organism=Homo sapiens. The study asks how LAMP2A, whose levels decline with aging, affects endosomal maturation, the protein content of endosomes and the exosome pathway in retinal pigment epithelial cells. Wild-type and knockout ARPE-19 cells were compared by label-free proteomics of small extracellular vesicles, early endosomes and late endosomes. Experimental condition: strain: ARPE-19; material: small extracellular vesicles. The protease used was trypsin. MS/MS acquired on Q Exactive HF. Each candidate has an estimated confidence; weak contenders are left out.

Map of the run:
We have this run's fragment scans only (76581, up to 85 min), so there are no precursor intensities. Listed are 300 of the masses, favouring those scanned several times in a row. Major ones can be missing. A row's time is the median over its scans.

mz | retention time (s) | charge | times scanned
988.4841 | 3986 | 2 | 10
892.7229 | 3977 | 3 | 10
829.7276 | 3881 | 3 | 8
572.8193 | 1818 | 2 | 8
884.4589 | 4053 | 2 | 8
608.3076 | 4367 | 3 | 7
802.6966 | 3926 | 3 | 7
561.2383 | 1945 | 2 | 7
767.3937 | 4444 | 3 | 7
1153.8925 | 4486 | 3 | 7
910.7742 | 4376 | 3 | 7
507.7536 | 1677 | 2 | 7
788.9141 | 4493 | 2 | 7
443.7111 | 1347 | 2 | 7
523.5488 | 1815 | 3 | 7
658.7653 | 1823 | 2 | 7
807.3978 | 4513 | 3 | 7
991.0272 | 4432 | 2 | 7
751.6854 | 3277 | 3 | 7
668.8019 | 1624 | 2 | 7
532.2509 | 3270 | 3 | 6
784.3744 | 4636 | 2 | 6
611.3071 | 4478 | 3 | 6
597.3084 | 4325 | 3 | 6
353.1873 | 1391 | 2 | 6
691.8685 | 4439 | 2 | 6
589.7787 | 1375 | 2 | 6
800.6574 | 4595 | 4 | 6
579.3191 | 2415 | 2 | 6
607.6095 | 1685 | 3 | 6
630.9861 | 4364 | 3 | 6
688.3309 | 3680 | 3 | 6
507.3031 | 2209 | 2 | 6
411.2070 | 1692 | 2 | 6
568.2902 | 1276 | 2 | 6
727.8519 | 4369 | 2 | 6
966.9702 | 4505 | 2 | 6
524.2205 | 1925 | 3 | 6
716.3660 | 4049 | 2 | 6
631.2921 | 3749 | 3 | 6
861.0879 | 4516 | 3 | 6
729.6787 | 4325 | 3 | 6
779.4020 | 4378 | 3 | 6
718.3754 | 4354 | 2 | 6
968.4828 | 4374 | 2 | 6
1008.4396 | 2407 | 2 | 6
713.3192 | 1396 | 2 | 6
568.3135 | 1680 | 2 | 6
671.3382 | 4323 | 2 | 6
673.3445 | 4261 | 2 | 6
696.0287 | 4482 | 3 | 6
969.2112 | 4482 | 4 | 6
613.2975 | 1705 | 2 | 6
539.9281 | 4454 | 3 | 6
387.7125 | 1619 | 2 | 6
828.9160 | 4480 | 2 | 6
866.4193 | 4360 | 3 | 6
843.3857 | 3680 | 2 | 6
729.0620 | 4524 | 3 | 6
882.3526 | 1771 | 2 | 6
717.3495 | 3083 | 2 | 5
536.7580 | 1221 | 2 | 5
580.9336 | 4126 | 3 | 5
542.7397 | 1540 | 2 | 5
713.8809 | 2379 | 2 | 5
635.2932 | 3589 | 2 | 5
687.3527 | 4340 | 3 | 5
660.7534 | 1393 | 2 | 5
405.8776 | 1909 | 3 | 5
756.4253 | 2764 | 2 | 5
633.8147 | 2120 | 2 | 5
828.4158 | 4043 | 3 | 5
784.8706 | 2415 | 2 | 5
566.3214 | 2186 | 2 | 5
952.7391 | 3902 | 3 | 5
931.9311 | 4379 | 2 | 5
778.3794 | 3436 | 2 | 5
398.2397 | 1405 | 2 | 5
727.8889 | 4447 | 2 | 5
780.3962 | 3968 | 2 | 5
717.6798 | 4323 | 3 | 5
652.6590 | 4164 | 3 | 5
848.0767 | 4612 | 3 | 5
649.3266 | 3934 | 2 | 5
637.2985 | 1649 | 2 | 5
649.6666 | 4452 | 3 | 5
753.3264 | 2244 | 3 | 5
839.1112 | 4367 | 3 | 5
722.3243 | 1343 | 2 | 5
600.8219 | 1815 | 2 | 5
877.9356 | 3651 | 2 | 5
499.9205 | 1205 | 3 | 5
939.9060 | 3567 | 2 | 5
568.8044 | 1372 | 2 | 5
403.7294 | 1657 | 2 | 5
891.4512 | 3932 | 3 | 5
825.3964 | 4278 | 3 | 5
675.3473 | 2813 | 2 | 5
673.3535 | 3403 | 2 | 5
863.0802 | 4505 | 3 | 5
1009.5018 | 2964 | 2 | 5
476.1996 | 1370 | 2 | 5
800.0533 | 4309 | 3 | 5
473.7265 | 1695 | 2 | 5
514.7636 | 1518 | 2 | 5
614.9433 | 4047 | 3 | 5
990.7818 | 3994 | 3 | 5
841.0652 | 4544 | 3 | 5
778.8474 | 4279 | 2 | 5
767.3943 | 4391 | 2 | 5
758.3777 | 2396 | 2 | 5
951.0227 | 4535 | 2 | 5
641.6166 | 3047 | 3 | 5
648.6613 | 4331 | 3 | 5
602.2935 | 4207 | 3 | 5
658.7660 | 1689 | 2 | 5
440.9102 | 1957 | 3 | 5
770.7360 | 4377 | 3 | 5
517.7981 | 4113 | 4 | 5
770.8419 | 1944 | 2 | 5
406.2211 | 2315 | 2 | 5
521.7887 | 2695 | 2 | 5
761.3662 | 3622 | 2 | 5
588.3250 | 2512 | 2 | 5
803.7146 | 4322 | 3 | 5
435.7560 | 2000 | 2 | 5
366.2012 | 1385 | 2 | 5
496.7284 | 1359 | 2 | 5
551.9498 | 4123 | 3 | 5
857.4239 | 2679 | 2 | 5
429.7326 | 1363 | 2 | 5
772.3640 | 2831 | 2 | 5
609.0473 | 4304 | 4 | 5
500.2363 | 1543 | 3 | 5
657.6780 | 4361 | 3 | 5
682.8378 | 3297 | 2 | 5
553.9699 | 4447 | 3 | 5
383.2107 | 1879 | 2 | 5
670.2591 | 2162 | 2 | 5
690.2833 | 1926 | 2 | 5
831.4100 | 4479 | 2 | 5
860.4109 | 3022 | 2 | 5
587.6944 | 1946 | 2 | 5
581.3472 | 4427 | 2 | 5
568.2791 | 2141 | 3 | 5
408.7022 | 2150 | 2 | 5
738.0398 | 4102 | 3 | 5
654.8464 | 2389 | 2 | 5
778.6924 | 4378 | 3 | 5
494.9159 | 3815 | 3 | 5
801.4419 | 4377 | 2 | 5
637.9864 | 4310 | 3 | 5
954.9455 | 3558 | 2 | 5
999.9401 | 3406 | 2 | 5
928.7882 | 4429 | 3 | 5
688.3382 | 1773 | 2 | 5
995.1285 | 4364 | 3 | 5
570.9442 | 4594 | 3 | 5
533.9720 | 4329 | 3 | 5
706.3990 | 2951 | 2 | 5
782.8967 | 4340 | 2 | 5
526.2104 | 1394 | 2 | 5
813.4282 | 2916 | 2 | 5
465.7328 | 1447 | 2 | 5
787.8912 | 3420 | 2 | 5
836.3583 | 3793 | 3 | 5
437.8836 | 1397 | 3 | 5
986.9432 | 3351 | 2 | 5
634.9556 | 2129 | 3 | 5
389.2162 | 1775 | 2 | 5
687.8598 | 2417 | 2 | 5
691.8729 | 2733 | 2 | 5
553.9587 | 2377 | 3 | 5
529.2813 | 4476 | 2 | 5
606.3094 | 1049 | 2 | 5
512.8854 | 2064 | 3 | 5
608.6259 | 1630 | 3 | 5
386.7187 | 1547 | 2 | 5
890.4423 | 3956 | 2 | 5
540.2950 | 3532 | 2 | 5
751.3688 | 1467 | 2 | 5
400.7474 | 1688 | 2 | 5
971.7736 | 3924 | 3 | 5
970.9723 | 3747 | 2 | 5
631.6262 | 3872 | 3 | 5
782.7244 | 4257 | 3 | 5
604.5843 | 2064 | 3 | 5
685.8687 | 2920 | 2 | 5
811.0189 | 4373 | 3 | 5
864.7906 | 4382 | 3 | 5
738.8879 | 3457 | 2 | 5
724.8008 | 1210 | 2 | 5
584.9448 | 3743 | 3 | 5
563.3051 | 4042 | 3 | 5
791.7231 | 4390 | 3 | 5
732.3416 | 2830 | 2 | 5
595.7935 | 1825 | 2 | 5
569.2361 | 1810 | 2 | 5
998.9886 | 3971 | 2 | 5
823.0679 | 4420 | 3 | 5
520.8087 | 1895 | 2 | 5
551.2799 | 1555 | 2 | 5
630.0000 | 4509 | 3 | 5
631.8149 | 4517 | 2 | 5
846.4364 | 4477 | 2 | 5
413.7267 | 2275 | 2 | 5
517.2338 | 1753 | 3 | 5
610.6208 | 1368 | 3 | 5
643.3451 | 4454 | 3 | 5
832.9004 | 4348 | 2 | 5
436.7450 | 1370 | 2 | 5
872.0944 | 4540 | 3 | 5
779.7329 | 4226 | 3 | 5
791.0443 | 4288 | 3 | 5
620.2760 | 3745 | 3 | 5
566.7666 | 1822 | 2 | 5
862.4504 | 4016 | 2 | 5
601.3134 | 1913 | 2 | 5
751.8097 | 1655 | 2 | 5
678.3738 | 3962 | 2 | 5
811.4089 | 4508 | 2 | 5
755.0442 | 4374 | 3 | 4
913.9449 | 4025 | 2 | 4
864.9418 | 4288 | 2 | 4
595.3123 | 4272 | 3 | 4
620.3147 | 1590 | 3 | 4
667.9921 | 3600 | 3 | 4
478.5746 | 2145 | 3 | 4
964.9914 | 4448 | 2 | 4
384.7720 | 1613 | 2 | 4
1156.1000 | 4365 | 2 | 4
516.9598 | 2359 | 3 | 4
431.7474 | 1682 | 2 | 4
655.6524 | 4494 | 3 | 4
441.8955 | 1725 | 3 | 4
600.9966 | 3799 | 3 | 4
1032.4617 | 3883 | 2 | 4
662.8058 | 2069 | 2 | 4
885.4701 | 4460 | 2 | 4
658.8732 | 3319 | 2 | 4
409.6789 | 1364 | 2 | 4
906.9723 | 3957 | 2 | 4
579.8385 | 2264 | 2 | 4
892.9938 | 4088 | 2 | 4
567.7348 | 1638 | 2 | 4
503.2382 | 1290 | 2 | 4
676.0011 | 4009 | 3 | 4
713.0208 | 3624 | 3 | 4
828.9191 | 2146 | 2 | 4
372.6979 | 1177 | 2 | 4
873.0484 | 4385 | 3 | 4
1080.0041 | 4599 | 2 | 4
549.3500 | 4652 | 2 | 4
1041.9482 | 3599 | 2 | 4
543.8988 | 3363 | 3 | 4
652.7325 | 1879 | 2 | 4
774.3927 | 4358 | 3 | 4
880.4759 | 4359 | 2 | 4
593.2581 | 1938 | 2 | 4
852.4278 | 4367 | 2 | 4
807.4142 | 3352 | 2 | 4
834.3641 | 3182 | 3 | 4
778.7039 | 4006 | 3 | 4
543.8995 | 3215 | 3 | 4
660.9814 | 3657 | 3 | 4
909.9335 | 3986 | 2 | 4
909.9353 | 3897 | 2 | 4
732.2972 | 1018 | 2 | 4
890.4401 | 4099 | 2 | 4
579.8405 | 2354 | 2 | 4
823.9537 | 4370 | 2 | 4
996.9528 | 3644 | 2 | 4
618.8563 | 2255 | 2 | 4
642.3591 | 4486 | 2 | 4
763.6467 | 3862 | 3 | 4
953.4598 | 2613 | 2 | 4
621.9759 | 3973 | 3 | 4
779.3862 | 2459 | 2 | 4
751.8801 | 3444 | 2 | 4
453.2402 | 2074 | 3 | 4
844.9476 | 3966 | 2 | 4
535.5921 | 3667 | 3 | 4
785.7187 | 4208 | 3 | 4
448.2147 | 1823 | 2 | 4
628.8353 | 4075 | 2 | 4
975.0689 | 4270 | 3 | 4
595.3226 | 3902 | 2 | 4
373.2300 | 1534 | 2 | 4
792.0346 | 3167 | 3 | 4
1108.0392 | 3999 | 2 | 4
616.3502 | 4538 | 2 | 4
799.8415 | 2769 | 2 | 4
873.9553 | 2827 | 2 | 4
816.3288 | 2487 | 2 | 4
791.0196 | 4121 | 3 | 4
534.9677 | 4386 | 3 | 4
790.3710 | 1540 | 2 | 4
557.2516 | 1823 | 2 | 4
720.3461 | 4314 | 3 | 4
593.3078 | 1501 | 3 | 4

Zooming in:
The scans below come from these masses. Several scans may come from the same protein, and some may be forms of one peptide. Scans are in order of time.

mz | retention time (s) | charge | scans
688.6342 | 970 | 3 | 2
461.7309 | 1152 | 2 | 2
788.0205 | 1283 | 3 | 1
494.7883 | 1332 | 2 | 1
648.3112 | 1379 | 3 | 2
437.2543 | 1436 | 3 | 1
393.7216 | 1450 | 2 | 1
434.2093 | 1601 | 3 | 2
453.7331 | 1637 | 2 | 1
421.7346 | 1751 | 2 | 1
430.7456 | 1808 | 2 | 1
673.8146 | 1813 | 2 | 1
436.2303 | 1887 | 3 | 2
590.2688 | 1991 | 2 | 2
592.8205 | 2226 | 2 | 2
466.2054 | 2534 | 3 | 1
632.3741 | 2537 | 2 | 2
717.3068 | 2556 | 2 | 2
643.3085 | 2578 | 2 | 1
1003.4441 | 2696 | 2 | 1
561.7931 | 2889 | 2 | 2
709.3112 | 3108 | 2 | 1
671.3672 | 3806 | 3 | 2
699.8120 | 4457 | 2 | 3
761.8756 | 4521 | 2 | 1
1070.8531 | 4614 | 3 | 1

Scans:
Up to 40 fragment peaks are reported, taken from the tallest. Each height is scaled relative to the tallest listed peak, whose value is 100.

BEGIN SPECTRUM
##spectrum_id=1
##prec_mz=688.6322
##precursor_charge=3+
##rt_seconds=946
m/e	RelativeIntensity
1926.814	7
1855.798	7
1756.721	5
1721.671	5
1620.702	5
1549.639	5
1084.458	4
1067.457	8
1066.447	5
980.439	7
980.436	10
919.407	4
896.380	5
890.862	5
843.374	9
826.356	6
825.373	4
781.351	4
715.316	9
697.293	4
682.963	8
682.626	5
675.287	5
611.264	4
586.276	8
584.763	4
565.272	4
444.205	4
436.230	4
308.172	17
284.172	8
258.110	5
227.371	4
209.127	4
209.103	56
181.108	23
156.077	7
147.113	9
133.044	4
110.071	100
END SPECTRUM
Interpretation: HAVQETDDTSHQEAAC[Carbamidomethyl]HK, probability 99%
From: Alpha-1-antiproteinase (SERPINA1, P34955, Bos taurus), a common contaminant
Explained peaks: 110.07: immonium H | 133.04: immonium C(cam) | 147.11: y1 | 181.11: a2 | 209.10: b2 | 258.11: int QE | 284.17: y2 | 308.17: b3 | 436.23: b4 | 444.21: y3 | 565.27: b5 | 584.76: y10++ | 586.28: y5 | 611.26: b11++ | 675.29: b12++ | 682.63: precursor-H2O+++ | 682.96: precursor-NH3+++ | 715.32: y6 | 781.35: b7 | 825.37: y7-H2O | 826.36: y7-NH3 | 843.37: y7 | 890.86: b16++ | 896.38: b8 | 919.41: y16-H2O++ | 980.44: y8 | 1066.45: b10-H2O | 1067.46: y9 | 1084.46: b10 | 1549.64: b14 | 1620.70: b15 | 1756.72: y15 | 1855.80: y16 | 1926.81: y17

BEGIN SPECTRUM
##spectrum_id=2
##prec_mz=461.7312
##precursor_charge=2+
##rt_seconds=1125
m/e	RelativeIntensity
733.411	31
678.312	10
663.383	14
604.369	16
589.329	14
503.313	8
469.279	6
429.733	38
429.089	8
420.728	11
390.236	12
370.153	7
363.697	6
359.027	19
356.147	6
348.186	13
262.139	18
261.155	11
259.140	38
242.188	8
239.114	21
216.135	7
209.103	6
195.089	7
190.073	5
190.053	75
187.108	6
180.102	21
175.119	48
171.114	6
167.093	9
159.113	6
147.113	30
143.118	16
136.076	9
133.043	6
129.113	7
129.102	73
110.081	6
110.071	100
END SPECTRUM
Interpretation: [Acetyl]-M[Oxidation]ETLKDK, probability 99%
From: Vacuolar protein sorting-associated protein 37C (VPS37C, A5D8V6)
Explained peaks: 129.10: y1-H2O | 147.11: y1 | 190.05: b1 | 262.14: y2 | 356.15: b3-CH4SO | 390.24: y3 | 429.73: precursor-CH4SO++ | 503.31: y4 | 604.37: y5 | 733.41: y6

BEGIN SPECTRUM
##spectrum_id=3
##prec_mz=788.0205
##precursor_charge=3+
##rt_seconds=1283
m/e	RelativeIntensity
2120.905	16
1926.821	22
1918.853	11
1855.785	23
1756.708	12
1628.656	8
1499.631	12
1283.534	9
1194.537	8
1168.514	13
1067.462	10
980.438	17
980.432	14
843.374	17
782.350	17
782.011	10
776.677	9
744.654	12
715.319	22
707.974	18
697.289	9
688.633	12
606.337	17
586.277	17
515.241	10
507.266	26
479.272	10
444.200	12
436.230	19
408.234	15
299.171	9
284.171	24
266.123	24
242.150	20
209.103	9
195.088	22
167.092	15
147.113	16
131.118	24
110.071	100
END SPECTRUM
Against scan 1, this peptide measures about 298.16 Da heavier. Recurring here: that scan's y5, y6, y7, y8, y9, y15, y16 and y17. Shifted by that mass: that scan's b2 to 507.27 (b5 here), b3 to 606.34 (b6 here), b8 to 1194.54 (b11 here), b15 to 1918.85 (b18 here).
Interpretation: LQGHAVQETDDTSHQEAAC[Carbamidomethyl]HK, probability 99%
From: Alpha-1-antiproteinase (SERPINA1, P34955, Bos taurus), a common contaminant
Explained peaks: 110.07: immonium H | 147.11: y1 | 167.09: int GH-CO | 195.09: int GH | 209.10: int HA | 242.15: b2 | 266.12: int HQ | 284.17: y2 | 299.17: b3 | 408.23: a4 | 436.23: b4 | 444.20: y3 | 479.27: a5 | 507.27: b5 | 515.24: y4 | 586.28: y5 | 606.34: b6 | 688.63: y18+++ | 715.32: y6 | 782.01: precursor-H2O+++ | 782.35: precursor-NH3+++ | 843.37: y7 | 980.44: y8 | 1067.46: y9 | 1168.51: y10 | 1194.54: b11 | 1283.53: y11 | 1499.63: y13 | 1628.66: y14 | 1756.71: y15 | 1855.79: y16 | 1918.85: b18 | 1926.82: y17 | 2120.91: y19

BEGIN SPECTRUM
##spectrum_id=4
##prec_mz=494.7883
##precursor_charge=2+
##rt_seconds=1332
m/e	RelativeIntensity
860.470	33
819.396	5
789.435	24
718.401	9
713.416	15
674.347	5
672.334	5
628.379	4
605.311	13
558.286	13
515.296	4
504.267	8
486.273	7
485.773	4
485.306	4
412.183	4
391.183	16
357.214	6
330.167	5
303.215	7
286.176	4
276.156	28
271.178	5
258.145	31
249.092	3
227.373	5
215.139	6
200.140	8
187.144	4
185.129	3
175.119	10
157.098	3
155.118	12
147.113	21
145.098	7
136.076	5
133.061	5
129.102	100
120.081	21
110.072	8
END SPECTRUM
Interpretation: KAALTIDEK, probability 99%
From: Alpha-1-antiproteinase (SERPINA1, P34955, Bos taurus), a common contaminant
Explained peaks: 129.10: y1-H2O | 147.11: y1 | 185.13: int AL | 187.14: int LT-CO | 200.14: b2 | 215.14: int LT | 258.15: y2-H2O | 271.18: b3 | 276.16: y2 | 286.18: int ALT | 330.17: int TID | 357.21: b7++ | 391.18: y3 | 485.31: b5 | 485.77: precursor-H2O++ | 486.27: precursor-NH3++ | 504.27: y4 | 605.31: y5 | 713.42: b7 | 718.40: y6 | 789.44: y7 | 860.47: y8

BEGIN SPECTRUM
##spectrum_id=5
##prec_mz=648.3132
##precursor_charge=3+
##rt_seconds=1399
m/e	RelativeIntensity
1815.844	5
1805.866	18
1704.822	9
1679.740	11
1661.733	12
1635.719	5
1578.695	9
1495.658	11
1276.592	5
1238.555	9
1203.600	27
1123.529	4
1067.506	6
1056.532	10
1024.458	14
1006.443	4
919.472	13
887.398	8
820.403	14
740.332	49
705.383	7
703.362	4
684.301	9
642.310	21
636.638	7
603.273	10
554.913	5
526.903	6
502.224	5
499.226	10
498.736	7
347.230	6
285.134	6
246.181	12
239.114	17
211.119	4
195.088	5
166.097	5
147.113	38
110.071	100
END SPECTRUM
Interpretation: HTTERDFHVDEQTTVK, probability 99%
From: Alpha-1-antiproteinase (SERPINA1, P34955, Bos taurus), a common contaminant
Explained peaks: 110.07: immonium H | 147.11: y1 | 211.12: a2 | 239.11: b2 | 246.18: y2 | 285.13: int FH | 347.23: y3 | 499.23: int DFHV | 502.22: int TERD | 642.31: precursor-H2O+++ | 684.30: b11++ | 705.38: y6 | 740.33: b6 | 820.40: y7 | 887.40: b7 | 919.47: y8 | 1006.44: b8-H2O | 1024.46: b8 | 1056.53: y9 | 1123.53: b9 | 1203.60: y10 | 1238.56: b10 | 1495.66: b12 | 1578.70: b13-H2O | 1679.74: b14-H2O | 1704.82: y14 | 1805.87: y15

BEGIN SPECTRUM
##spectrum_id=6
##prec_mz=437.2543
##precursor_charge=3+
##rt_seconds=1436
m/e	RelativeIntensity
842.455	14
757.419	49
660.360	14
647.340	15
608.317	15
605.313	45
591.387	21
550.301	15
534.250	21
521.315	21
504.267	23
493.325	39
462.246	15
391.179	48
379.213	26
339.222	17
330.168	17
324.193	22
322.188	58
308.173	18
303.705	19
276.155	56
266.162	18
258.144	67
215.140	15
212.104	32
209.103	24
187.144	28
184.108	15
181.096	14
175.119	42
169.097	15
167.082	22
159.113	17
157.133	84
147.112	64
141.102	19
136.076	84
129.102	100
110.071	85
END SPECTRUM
Relative to scan 4, this peptide measures about 321.18 Da heavier. Shared peaks include scan 4's y1, y2, y3, y4 and y5. Shifted by that mass: that scan's b2 to 521.32 (b5 here).
Interpretation: ALHKAALTIDEK, probability 99%
From: Alpha-1-antiproteinase (SERPINA1, P34955, Bos taurus), a common contaminant
Explained peaks: 110.07: immonium H | 129.10: y1-H2O | 147.11: y1 | 157.13: a2 | 187.14: int LT-CO | 215.14: int LT | 258.14: y2-H2O | 266.16: int HK | 276.16: y2 | 322.19: b3 | 330.17: int TID | 391.18: y3 | 493.33: a5 | 504.27: y4 | 521.32: b5 | 605.31: y5 | 842.46: y8-H2O

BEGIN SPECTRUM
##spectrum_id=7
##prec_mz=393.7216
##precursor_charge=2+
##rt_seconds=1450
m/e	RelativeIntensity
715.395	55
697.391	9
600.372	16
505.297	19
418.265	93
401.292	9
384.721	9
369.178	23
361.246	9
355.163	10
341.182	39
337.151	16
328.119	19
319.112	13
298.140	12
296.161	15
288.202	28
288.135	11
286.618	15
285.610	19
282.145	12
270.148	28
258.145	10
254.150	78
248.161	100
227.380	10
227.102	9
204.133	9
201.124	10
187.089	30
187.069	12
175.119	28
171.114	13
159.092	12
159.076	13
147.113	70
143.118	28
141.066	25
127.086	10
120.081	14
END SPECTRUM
Interpretation: AD[Dehydrated]LSGITK, probability 40% / other, probability 60%
From: Alpha-1-antiproteinase (SERPINA1, P34955, Bos taurus), a common contaminant, if the peptide is right
Explained peaks: 141.07: a2 | 143.12: int GI-CO | 147.11: y1 | 171.11: int GI | 201.12: y4-NH3++ | 248.16: y2 | 254.15: a3 | 258.15: int LSG | 282.15: b3 | 298.14: int D[Dehydrated]LS | 341.18: a4 | 355.16: int D[Dehydrated]LSG | 361.25: y3 | 369.18: b4 | 384.72: precursor-H2O++ | 418.27: y4 | 505.30: y5 | 600.37: y6-H2O | 697.39: y7-H2O | 715.40: y7

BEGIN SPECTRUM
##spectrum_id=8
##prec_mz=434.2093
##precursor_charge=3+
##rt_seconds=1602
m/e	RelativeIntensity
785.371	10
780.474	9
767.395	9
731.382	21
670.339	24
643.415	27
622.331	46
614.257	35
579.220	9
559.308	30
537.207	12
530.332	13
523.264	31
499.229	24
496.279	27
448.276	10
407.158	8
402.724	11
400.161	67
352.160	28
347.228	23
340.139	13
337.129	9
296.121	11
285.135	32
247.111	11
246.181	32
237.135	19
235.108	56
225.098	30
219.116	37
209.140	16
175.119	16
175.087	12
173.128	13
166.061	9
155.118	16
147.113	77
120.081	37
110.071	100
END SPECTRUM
Relative to scan 5, this peptide measures about 642.31 Da lighter. The peaks in common include that scan's y1, y2 and y3.
Interpretation: DFHVDE[Dehydrated]QTTVK, probability 75% / DFHVD[Dehydrated]EQTTVK, probability 15%
The peaks do not settle the modification site.
From: Alpha-1-antiproteinase (SERPINA1, P34955, Bos taurus), a common contaminant
Explained peaks (first sequence): 110.07: immonium H | 120.08: immonium F | 147.11: y1 | 209.14: int HV-CO | 235.11: a2 | 237.14: int HV | 246.18: y2 | 285.14: int FH | 347.23: y3 | 352.16: int HVD | 400.16: b3 | 448.28: y4 | 499.23: b4 | 559.31: y5-NH3 | 614.26: b5 | 670.34: y6-NH3 | 785.37: y7-NH3

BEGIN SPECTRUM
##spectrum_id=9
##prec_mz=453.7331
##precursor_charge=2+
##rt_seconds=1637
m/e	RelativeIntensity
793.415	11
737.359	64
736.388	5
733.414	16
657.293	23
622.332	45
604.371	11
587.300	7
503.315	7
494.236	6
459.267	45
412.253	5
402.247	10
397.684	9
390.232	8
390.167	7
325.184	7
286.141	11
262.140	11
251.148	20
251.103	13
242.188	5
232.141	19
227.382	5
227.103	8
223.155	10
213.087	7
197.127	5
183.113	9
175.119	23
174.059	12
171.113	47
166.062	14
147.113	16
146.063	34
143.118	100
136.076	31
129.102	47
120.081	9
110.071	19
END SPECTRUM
Against scan 2, the neutral mass is about 16.00 Da lighter. Shared peaks include that scan's y1, y2, y3, y4, y5 and y6. Shifted by that mass: that scan's b1 to 174.06.
Interpretation: [Acetyl]-METLKDK, probability 99%
From: Vacuolar protein sorting-associated protein 37C (VPS37C, A5D8V6)
Explained peaks: 129.10: y1-H2O | 146.06: a1 | 147.11: y1 | 174.06: b1 | 262.14: y2 | 390.23: y3 | 503.32: y4 | 604.37: y5 | 733.41: y6

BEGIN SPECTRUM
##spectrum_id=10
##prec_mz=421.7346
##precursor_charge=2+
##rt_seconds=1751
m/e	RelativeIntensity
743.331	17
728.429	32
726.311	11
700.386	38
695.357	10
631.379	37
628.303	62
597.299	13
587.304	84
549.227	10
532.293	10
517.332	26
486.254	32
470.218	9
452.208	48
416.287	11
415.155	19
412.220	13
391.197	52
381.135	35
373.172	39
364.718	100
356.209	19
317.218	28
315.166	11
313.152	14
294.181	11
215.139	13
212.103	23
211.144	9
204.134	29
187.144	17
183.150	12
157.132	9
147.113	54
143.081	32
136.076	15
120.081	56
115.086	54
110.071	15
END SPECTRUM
Interpretation: AALTID[Dehydrated]EK, probability 60% / AALTIDE[Dehydrated]K, probability 30%
The peaks do not settle the modification site.
From: Alpha-1-antiproteinase (SERPINA1, P34955, Bos taurus), a common contaminant
Explained peaks (first sequence): 115.09: a2 | 143.08: b2 | 147.11: y1 | 373.17: y3 | 486.25: y4 | 587.30: y5 | 700.39: y6

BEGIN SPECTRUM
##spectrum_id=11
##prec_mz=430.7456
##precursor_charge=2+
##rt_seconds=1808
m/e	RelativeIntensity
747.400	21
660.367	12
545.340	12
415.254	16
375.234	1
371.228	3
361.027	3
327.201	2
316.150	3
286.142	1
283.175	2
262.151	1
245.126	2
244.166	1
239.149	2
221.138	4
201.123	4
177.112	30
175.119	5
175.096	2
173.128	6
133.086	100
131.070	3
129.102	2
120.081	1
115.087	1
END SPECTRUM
Interpretation: ISDLGLSR, probability 99%
From: Inactive tyrosine-protein kinase transmembrane receptor ROR1 (ROR1, Q01973)
Explained peaks: 173.13: a2 | 175.12: y1 | 201.12: b2 | 245.13: y2-NH3 | 262.15: y2 | 316.15: b3 | 371.23: int LGLS | 375.23: y3 | 545.34: y5 | 660.37: y6 | 747.40: y7

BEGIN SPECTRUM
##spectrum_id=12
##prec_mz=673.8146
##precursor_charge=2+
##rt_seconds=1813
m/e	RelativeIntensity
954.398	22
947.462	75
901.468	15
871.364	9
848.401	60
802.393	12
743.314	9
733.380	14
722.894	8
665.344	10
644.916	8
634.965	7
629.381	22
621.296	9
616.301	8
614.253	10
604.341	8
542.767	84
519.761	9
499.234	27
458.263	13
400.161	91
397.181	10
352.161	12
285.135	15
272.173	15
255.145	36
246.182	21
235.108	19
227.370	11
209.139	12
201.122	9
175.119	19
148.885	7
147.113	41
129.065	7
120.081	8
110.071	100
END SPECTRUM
Interpretation: DFHVDEQTT[Formyl]VK, probability 65% / DFHVDEQT[Formyl]TVK, probability 20%
The peaks do not settle the modification site.
From: Alpha-1-antiproteinase (SERPINA1, P34955, Bos taurus), a common contaminant
Explained peaks (first sequence): 110.07: immonium H | 120.08: immonium F | 147.11: y1 | 235.11: a2 | 246.18: y2 | 285.14: int FH | 352.16: int HVD | 400.16: b3 | 458.26: y4-H2O | 499.23: b4 | 542.77: y9++ | 604.34: y5 | 614.25: b5 | 616.30: y10++ | 733.38: y6 | 743.31: b6 | 848.40: y7 | 871.36: b7 | 947.46: y8 | 954.40: b8-H2O

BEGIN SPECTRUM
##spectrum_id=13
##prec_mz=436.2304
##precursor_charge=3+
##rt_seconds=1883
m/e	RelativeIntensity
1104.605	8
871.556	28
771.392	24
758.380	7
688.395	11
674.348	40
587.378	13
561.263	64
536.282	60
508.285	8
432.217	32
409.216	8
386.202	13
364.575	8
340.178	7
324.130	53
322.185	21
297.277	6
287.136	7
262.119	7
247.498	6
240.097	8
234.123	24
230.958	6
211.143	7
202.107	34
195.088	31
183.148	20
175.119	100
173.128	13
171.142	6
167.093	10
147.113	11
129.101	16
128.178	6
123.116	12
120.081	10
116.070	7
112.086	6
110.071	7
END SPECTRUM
Interpretation: GHELVPLEQER, probability 99%
From: E3 ubiquitin-protein ligase TRIM47 (TRIM47, Q96LD4)
Explained peaks: 110.07: immonium H | 112.09: immonium R-NH3 | 167.09: a2 | 175.12: y1 | 183.15: int PL-CO | 195.09: b2 | 211.14: int PL | 287.14: y2-NH3 | 324.13: b3 | 386.20: y6++ | 432.22: y3 | 508.29: a5 | 536.28: b5 | 561.26: y4 | 674.35: y5 | 771.39: y6

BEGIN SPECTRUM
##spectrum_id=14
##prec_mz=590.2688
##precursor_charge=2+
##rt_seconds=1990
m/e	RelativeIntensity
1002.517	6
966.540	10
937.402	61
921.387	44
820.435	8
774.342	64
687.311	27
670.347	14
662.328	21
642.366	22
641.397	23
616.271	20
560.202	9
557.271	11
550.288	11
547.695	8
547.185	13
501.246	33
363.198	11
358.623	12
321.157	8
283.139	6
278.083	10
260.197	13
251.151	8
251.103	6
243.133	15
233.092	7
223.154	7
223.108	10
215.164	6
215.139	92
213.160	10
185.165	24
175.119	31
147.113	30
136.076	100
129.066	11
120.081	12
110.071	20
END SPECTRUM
Interpretation: EIYSADYYR, probability 99%
From: Inactive tyrosine-protein kinase transmembrane receptor ROR1 (ROR1, Q01973)
Explained peaks: 136.08: immonium Y | 175.12: y1 | 215.14: a2 | 223.11: int YS-CO | 233.09: int YS-H2O | 243.13: b2 | 251.10: int YS | 321.16: y2-NH3 | 501.25: y3 | 616.27: y4 | 687.31: y5 | 774.34: y6 | 937.40: y7

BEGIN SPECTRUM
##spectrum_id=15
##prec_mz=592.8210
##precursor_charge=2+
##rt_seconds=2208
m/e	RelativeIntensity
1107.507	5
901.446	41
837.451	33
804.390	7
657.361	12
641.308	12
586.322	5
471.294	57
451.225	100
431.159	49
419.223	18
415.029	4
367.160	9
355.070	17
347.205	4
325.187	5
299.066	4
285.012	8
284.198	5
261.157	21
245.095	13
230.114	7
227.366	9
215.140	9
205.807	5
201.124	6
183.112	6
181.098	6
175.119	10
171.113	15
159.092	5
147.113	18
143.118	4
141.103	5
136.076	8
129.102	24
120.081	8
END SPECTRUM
Interpretation: IGIPM[Oxidation]ADPINK, probability 99%
From: Inactive tyrosine-protein kinase transmembrane receptor ROR1 (ROR1, Q01973)
Explained peaks: 129.10: y1-H2O | 143.12: a2 | 147.11: y1 | 171.11: b2 | 245.10: int PM[Oxidation] | 261.16: y2 | 284.20: b3 | 325.19: int PIN | 431.16: int PM[Oxidation]AD | 451.23: y8++ | 471.29: y4 | 586.32: y5 | 657.36: y6 | 804.39: y7 | 837.45: y8-CH4SO | 901.45: y8

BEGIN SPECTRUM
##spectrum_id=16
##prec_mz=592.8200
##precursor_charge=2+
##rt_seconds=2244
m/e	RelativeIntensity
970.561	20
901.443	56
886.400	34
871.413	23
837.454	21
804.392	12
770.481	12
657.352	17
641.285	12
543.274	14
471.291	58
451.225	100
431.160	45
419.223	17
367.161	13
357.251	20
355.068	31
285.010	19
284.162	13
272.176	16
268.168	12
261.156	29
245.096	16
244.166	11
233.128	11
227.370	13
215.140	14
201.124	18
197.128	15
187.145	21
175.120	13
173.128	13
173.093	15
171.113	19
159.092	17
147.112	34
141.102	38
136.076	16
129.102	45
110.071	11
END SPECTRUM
The same precursor as scan 15. The peaks in common include scan 15's b2, y1, y2, y4, y6, y7, y8 and y8++.
Interpretation: IGIPM[Oxidation]ADPINK, probability 99%
From: Inactive tyrosine-protein kinase transmembrane receptor ROR1 (ROR1, Q01973)
Explained peaks: 129.10: y1-H2O | 147.11: y1 | 171.11: b2 | 261.16: y2 | 419.22: y8-CH4SO++ | 431.16: int PM[Oxidation]AD | 451.23: y8++ | 471.29: y4 | 657.35: y6 | 804.39: y7 | 901.44: y8

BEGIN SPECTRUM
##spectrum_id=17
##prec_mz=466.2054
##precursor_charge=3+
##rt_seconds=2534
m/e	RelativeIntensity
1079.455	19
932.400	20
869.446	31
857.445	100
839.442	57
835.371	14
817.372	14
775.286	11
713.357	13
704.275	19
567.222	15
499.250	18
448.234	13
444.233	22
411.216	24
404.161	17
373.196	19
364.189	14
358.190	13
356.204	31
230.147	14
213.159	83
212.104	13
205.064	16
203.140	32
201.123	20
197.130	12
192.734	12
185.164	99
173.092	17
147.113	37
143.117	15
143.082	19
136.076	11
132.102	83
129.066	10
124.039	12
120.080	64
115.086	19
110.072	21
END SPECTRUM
Interpretation: LGM[Oxidation]FDLHYC[Carbamidomethyl]D[Dehydrated]K, probability 90%
From: Alpha-1-antiproteinase (SERPINA1, P34955, Bos taurus), a common contaminant
Explained peaks: 110.07: immonium H | 120.08: immonium F | 136.08: immonium Y | 143.12: a2 | 147.11: y1 | 404.16: y3 | 567.22: y4 | 704.28: y5 | 817.37: y6 | 932.40: y7 | 1079.46: y8

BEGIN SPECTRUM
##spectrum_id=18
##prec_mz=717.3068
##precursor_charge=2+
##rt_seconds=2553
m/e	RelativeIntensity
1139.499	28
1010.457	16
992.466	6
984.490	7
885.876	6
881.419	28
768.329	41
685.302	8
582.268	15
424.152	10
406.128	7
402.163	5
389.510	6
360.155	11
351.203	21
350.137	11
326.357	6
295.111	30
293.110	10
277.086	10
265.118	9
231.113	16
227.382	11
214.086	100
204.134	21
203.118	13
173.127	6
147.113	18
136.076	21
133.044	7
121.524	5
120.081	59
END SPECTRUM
Interpretation: FM[Oxidation]EELGEC[Carbamidomethyl]AFGK, probability 99%
From: Inactive tyrosine-protein kinase transmembrane receptor ROR1 (ROR1, Q01973)
Explained peaks: 120.08: immonium F | 133.04: immonium C(cam) | 147.11: y1 | 204.13: y2 | 231.11: b2-CH4SO | 277.09: int M[Oxidation]E | 295.11: b2 | 351.20: y3 | 360.16: b3-CH4SO | 406.13: int M[Oxidation]EE | 424.15: b3 | 582.27: y5 | 685.30: precursor-CH4SO++ | 768.33: y7 | 881.42: y8 | 1010.46: y9 | 1139.50: y10

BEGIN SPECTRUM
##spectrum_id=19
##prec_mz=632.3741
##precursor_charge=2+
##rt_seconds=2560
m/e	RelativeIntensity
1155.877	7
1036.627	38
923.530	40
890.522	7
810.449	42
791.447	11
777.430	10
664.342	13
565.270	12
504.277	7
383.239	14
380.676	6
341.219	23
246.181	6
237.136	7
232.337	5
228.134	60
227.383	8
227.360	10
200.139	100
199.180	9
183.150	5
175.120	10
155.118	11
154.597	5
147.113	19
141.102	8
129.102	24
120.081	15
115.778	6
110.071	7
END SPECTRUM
Interpretation: NILIGEQLHVK, probability 99%
From: Inactive tyrosine-protein kinase transmembrane receptor ROR1 (ROR1, Q01973)
Explained peaks: 110.07: immonium H | 129.10: y1-H2O | 147.11: y1 | 200.14: a2 | 228.13: b2 | 237.14: int HV | 246.18: y2 | 341.22: b3 | 383.24: y3 | 810.45: y7 | 923.53: y8 | 1036.63: y9

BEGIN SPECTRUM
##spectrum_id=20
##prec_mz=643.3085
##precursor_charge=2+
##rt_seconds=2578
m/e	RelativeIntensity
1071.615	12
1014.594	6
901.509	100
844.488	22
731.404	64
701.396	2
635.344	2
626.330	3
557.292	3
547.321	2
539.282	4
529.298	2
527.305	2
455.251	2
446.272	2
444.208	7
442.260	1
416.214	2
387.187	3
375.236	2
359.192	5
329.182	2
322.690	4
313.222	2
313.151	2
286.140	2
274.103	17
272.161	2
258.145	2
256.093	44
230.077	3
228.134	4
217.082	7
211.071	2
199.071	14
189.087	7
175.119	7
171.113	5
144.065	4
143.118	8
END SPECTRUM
Interpretation: TSPSAPSGMEPPK, probability 90%
From: Usherin (USH2A, O75445)
Explained peaks: 189.09: b2 | 258.15: a3 | 286.14: b3 | 416.21: a5 | 444.21: b5

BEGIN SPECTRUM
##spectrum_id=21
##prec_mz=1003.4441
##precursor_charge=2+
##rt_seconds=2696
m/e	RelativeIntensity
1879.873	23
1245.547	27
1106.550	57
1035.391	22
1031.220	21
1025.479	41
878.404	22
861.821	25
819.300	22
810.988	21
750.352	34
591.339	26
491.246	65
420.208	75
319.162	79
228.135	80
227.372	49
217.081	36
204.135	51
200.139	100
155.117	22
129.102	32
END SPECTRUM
Interpretation: NLDTTDTGYFQC[Carbamidomethyl]VATN[Deamidated]GK, probability 99%
From: Inactive tyrosine-protein kinase transmembrane receptor ROR1 (ROR1, Q01973)
Explained peaks: 129.10: y1-H2O | 200.14: a2 | 204.14: y2 | 217.08: int DT | 228.14: b2 | 319.16: y3 | 420.21: y4 | 491.25: y5 | 750.35: y7 | 878.40: y8 | 1025.48: y9 | 1245.55: y11

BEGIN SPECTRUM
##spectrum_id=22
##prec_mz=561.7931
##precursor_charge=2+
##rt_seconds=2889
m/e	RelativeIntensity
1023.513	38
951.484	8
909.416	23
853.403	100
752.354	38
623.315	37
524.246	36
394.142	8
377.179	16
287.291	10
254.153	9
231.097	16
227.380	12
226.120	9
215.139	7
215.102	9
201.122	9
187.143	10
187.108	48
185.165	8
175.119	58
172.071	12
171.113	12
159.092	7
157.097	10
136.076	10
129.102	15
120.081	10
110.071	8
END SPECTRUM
Interpretation: VGITEVFSDR, probability 99%
From: Alpha-1-antiproteinase (SERPINA1, P34955, Bos taurus), a common contaminant
Explained peaks: 120.08: immonium F | 129.10: a2 | 157.10: b2 | 171.11: int GI | 175.12: y1 | 187.14: int IT-CO | 215.14: int IT | 231.10: int TE | 377.18: y3 | 524.25: y4 | 623.32: y5 | 752.35: y6 | 853.40: y7 | 1023.51: y9

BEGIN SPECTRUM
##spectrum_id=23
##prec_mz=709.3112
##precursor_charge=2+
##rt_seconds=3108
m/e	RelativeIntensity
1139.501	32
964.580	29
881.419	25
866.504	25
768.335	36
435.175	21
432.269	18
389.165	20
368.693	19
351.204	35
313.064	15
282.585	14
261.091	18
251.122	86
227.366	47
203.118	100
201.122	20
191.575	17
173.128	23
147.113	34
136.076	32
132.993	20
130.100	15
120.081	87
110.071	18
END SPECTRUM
Relative to scan 18, this peptide measures about 15.99 Da lighter. The peaks in common include that scan's y1, y3, y7, y8 and y10.
Interpretation: FMEELGEC[Carbamidomethyl]AFGK, probability 90%
From: Inactive tyrosine-protein kinase transmembrane receptor ROR1 (ROR1, Q01973)
Explained peaks: 120.08: immonium F | 147.11: y1 | 251.12: a2 | 261.09: int ME | 351.20: y3 | 768.34: y7 | 881.42: y8 | 1139.50: y10

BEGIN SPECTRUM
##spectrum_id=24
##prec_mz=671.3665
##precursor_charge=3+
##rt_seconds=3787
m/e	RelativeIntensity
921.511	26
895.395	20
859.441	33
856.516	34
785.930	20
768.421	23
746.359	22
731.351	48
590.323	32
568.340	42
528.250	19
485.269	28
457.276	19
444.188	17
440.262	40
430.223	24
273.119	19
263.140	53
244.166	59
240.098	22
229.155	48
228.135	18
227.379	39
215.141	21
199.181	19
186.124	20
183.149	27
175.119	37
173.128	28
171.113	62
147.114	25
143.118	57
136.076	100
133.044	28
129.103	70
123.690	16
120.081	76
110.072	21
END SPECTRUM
Interpretation: not identified

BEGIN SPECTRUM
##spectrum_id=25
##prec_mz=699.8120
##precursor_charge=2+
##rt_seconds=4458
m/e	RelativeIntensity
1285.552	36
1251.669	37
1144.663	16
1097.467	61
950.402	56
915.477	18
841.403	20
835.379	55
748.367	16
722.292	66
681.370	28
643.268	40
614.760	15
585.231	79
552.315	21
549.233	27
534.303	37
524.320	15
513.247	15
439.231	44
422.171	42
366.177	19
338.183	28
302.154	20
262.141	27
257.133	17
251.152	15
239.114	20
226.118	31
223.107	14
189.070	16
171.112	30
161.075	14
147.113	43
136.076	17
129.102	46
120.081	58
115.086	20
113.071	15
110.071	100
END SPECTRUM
Interpretation: LGMFDLHYC[Carbamidomethyl]DK, probability 99%
From: Alpha-1-antiproteinase (SERPINA1, P34955, Bos taurus), a common contaminant
Explained peaks: 110.07: immonium H | 120.08: immonium F | 129.10: y1-H2O | 136.08: immonium Y | 147.11: y1 | 161.08: int GM-CO | 171.11: b2 | 189.07: int GM | 251.15: int LH | 262.14: y2 | 302.15: b3 | 366.18: int DLH | 422.17: y3 | 513.25: int FDLH | 549.23: y8++ | 585.23: y4 | 614.76: y9++ | 643.27: y10++ | 722.29: y5 | 835.38: y6 | 950.40: y7 | 1097.47: y8 | 1285.55: y10

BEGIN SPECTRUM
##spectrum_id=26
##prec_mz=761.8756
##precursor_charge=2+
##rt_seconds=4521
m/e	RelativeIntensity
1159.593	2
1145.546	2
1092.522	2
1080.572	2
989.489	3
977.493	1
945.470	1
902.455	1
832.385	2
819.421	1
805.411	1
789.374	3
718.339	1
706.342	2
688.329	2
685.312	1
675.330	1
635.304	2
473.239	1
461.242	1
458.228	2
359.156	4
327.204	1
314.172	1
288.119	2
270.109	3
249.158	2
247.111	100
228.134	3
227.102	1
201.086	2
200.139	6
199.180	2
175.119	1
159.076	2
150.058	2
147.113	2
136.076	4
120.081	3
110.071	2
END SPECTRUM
Interpretation: GTEAVGSTFLEAIPM, probability 99%
From: Alpha-1-antiproteinase (SERPINA1, P34955, Bos taurus), a common contaminant
Explained peaks: 120.08: immonium F | 150.06: y1 | 159.08: b2 | 201.09: int EA | 228.13: int AVG | 247.11: y2 | 270.11: b3-H2O | 288.12: b3 | 314.17: int LEA | 359.16: b4 | 458.23: b5 | 461.24: int FLEA | 685.31: b8-H2O | 832.39: b9-H2O | 945.47: b10-H2O | 1092.52: b11 | 1145.55: b12-H2O

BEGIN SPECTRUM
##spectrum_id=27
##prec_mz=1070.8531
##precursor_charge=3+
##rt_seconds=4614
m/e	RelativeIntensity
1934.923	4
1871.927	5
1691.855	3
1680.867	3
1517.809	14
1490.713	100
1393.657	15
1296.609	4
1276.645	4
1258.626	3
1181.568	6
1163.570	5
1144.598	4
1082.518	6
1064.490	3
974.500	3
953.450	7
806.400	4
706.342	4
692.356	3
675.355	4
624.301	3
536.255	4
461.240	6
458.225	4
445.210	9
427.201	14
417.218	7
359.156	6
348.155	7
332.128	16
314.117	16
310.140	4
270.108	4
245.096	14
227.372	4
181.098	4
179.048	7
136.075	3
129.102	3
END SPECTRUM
Compared with scan 26, the neutral mass is about 1687.80 Da heavier. Recurring here: that scan's b4 and b5. Moved by the same mass: scan 26's y2 to 1934.92 (y16 here).
Interpretation: GTEAVGSTFLEAIPM[Oxidation]SLPPDVEFNRPFLC[Carbamidomethyl], probability 95%
From: Alpha-1-antiproteinase (SERPINA1, P34955, Bos taurus), a common contaminant
Explained peaks: 179.05: y1 | 245.10: int PM[Oxidation] | 270.11: b3-H2O | 310.14: int PPD | 314.12: int PM[Oxidation]S-H2O | 332.13: int PM[Oxidation]S | 359.16: b4 | 445.21: int IPM[Oxidation]S | 458.23: b5 | 461.24: int FLEA | 536.26: y4 | 692.36: y5 | 806.40: y6 | 1064.49: y8-H2O | 1082.52: y8 | 1163.57: b12 | 1181.57: y9 | 1258.63: b13-H2O | 1276.65: b13 | 1296.61: y10 | 1393.66: y11 | 1490.71: y12 | 1934.92: y16

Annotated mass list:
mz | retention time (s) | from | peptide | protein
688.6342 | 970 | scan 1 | HAVQETDDTSHQEAAC[Carbamidomethyl]HK | SERPINA1 of Bos taurus, a contaminant
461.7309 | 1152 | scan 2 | [Acetyl]-M[Oxidation]ETLKDK | VPS37C
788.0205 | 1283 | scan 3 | LQGHAVQETDDTSHQEAAC[Carbamidomethyl]HK | SERPINA1 of Bos taurus, a contaminant
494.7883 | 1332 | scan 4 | KAALTIDEK | SERPINA1 of Bos taurus, a contaminant
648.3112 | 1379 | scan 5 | HTTERDFHVDEQTTVK | SERPINA1 of Bos taurus, a contaminant
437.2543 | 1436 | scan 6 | ALHKAALTIDEK | SERPINA1 of Bos taurus, a contaminant
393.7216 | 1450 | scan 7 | AD[Dehydrated]LSGITK (only a guess) | SERPINA1 of Bos taurus, a contaminant, if the peptide is right
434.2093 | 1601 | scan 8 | DFHVDE[Dehydrated]QTTVK (site uncertain) | SERPINA1 of Bos taurus, a contaminant
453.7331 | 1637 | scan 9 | [Acetyl]-METLKDK | VPS37C
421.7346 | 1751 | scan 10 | AALTID[Dehydrated]EK (site uncertain) | SERPINA1 of Bos taurus, a contaminant
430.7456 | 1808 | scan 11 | ISDLGLSR | ROR1
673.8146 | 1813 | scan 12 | DFHVDEQTT[Formyl]VK (site uncertain) | SERPINA1 of Bos taurus, a contaminant
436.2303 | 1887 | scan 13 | GHELVPLEQER | TRIM47
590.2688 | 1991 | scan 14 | EIYSADYYR | ROR1
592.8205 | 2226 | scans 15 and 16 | IGIPM[Oxidation]ADPINK | ROR1
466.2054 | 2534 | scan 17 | LGM[Oxidation]FDLHYC[Carbamidomethyl]D[Dehydrated]K | SERPINA1 of Bos taurus, a contaminant
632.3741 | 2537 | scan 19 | NILIGEQLHVK | ROR1
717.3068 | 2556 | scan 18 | FM[Oxidation]EELGEC[Carbamidomethyl]AFGK | ROR1
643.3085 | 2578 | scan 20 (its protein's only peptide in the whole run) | TSPSAPSGMEPPK | USH2A (rests on one peptide)
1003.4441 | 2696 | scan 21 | NLDTTDTGYFQC[Carbamidomethyl]VATN[Deamidated]GK | ROR1
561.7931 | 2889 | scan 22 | VGITEVFSDR | SERPINA1 of Bos taurus, a contaminant
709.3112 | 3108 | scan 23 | FMEELGEC[Carbamidomethyl]AFGK | ROR1
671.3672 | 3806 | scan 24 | unlabelled | -
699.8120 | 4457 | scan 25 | LGMFDLHYC[Carbamidomethyl]DK | SERPINA1 of Bos taurus, a contaminant
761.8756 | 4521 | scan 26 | GTEAVGSTFLEAIPM | SERPINA1 of Bos taurus, a contaminant
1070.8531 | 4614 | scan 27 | GTEAVGSTFLEAIPM[Oxidation]SLPPDVEFNRPFLC[Carbamidomethyl] | SERPINA1 of Bos taurus, a contaminant

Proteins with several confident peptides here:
- Scans 1, 3, 4, 5, 6, 8, 10, 12, 17, 22, 25, 26 and 27: 11 peptides of Alpha-1-antiproteinase (SERPINA1, P34955, Bos taurus), a common contaminant. These scans cover residues 27-47, 224-239, 246-256, 328-337 and 354-394 of its 416 residues. Scan 7 may belong here too.
- Scans 11, 14, 15, 16, 18, 19, 21 and 23: 6 peptides of Inactive tyrosine-protein kinase transmembrane receptor ROR1 (ROR1, Q01973). These scans cover residues 120-137, 299-309, 475-486 and 620-647 of its 937 residues.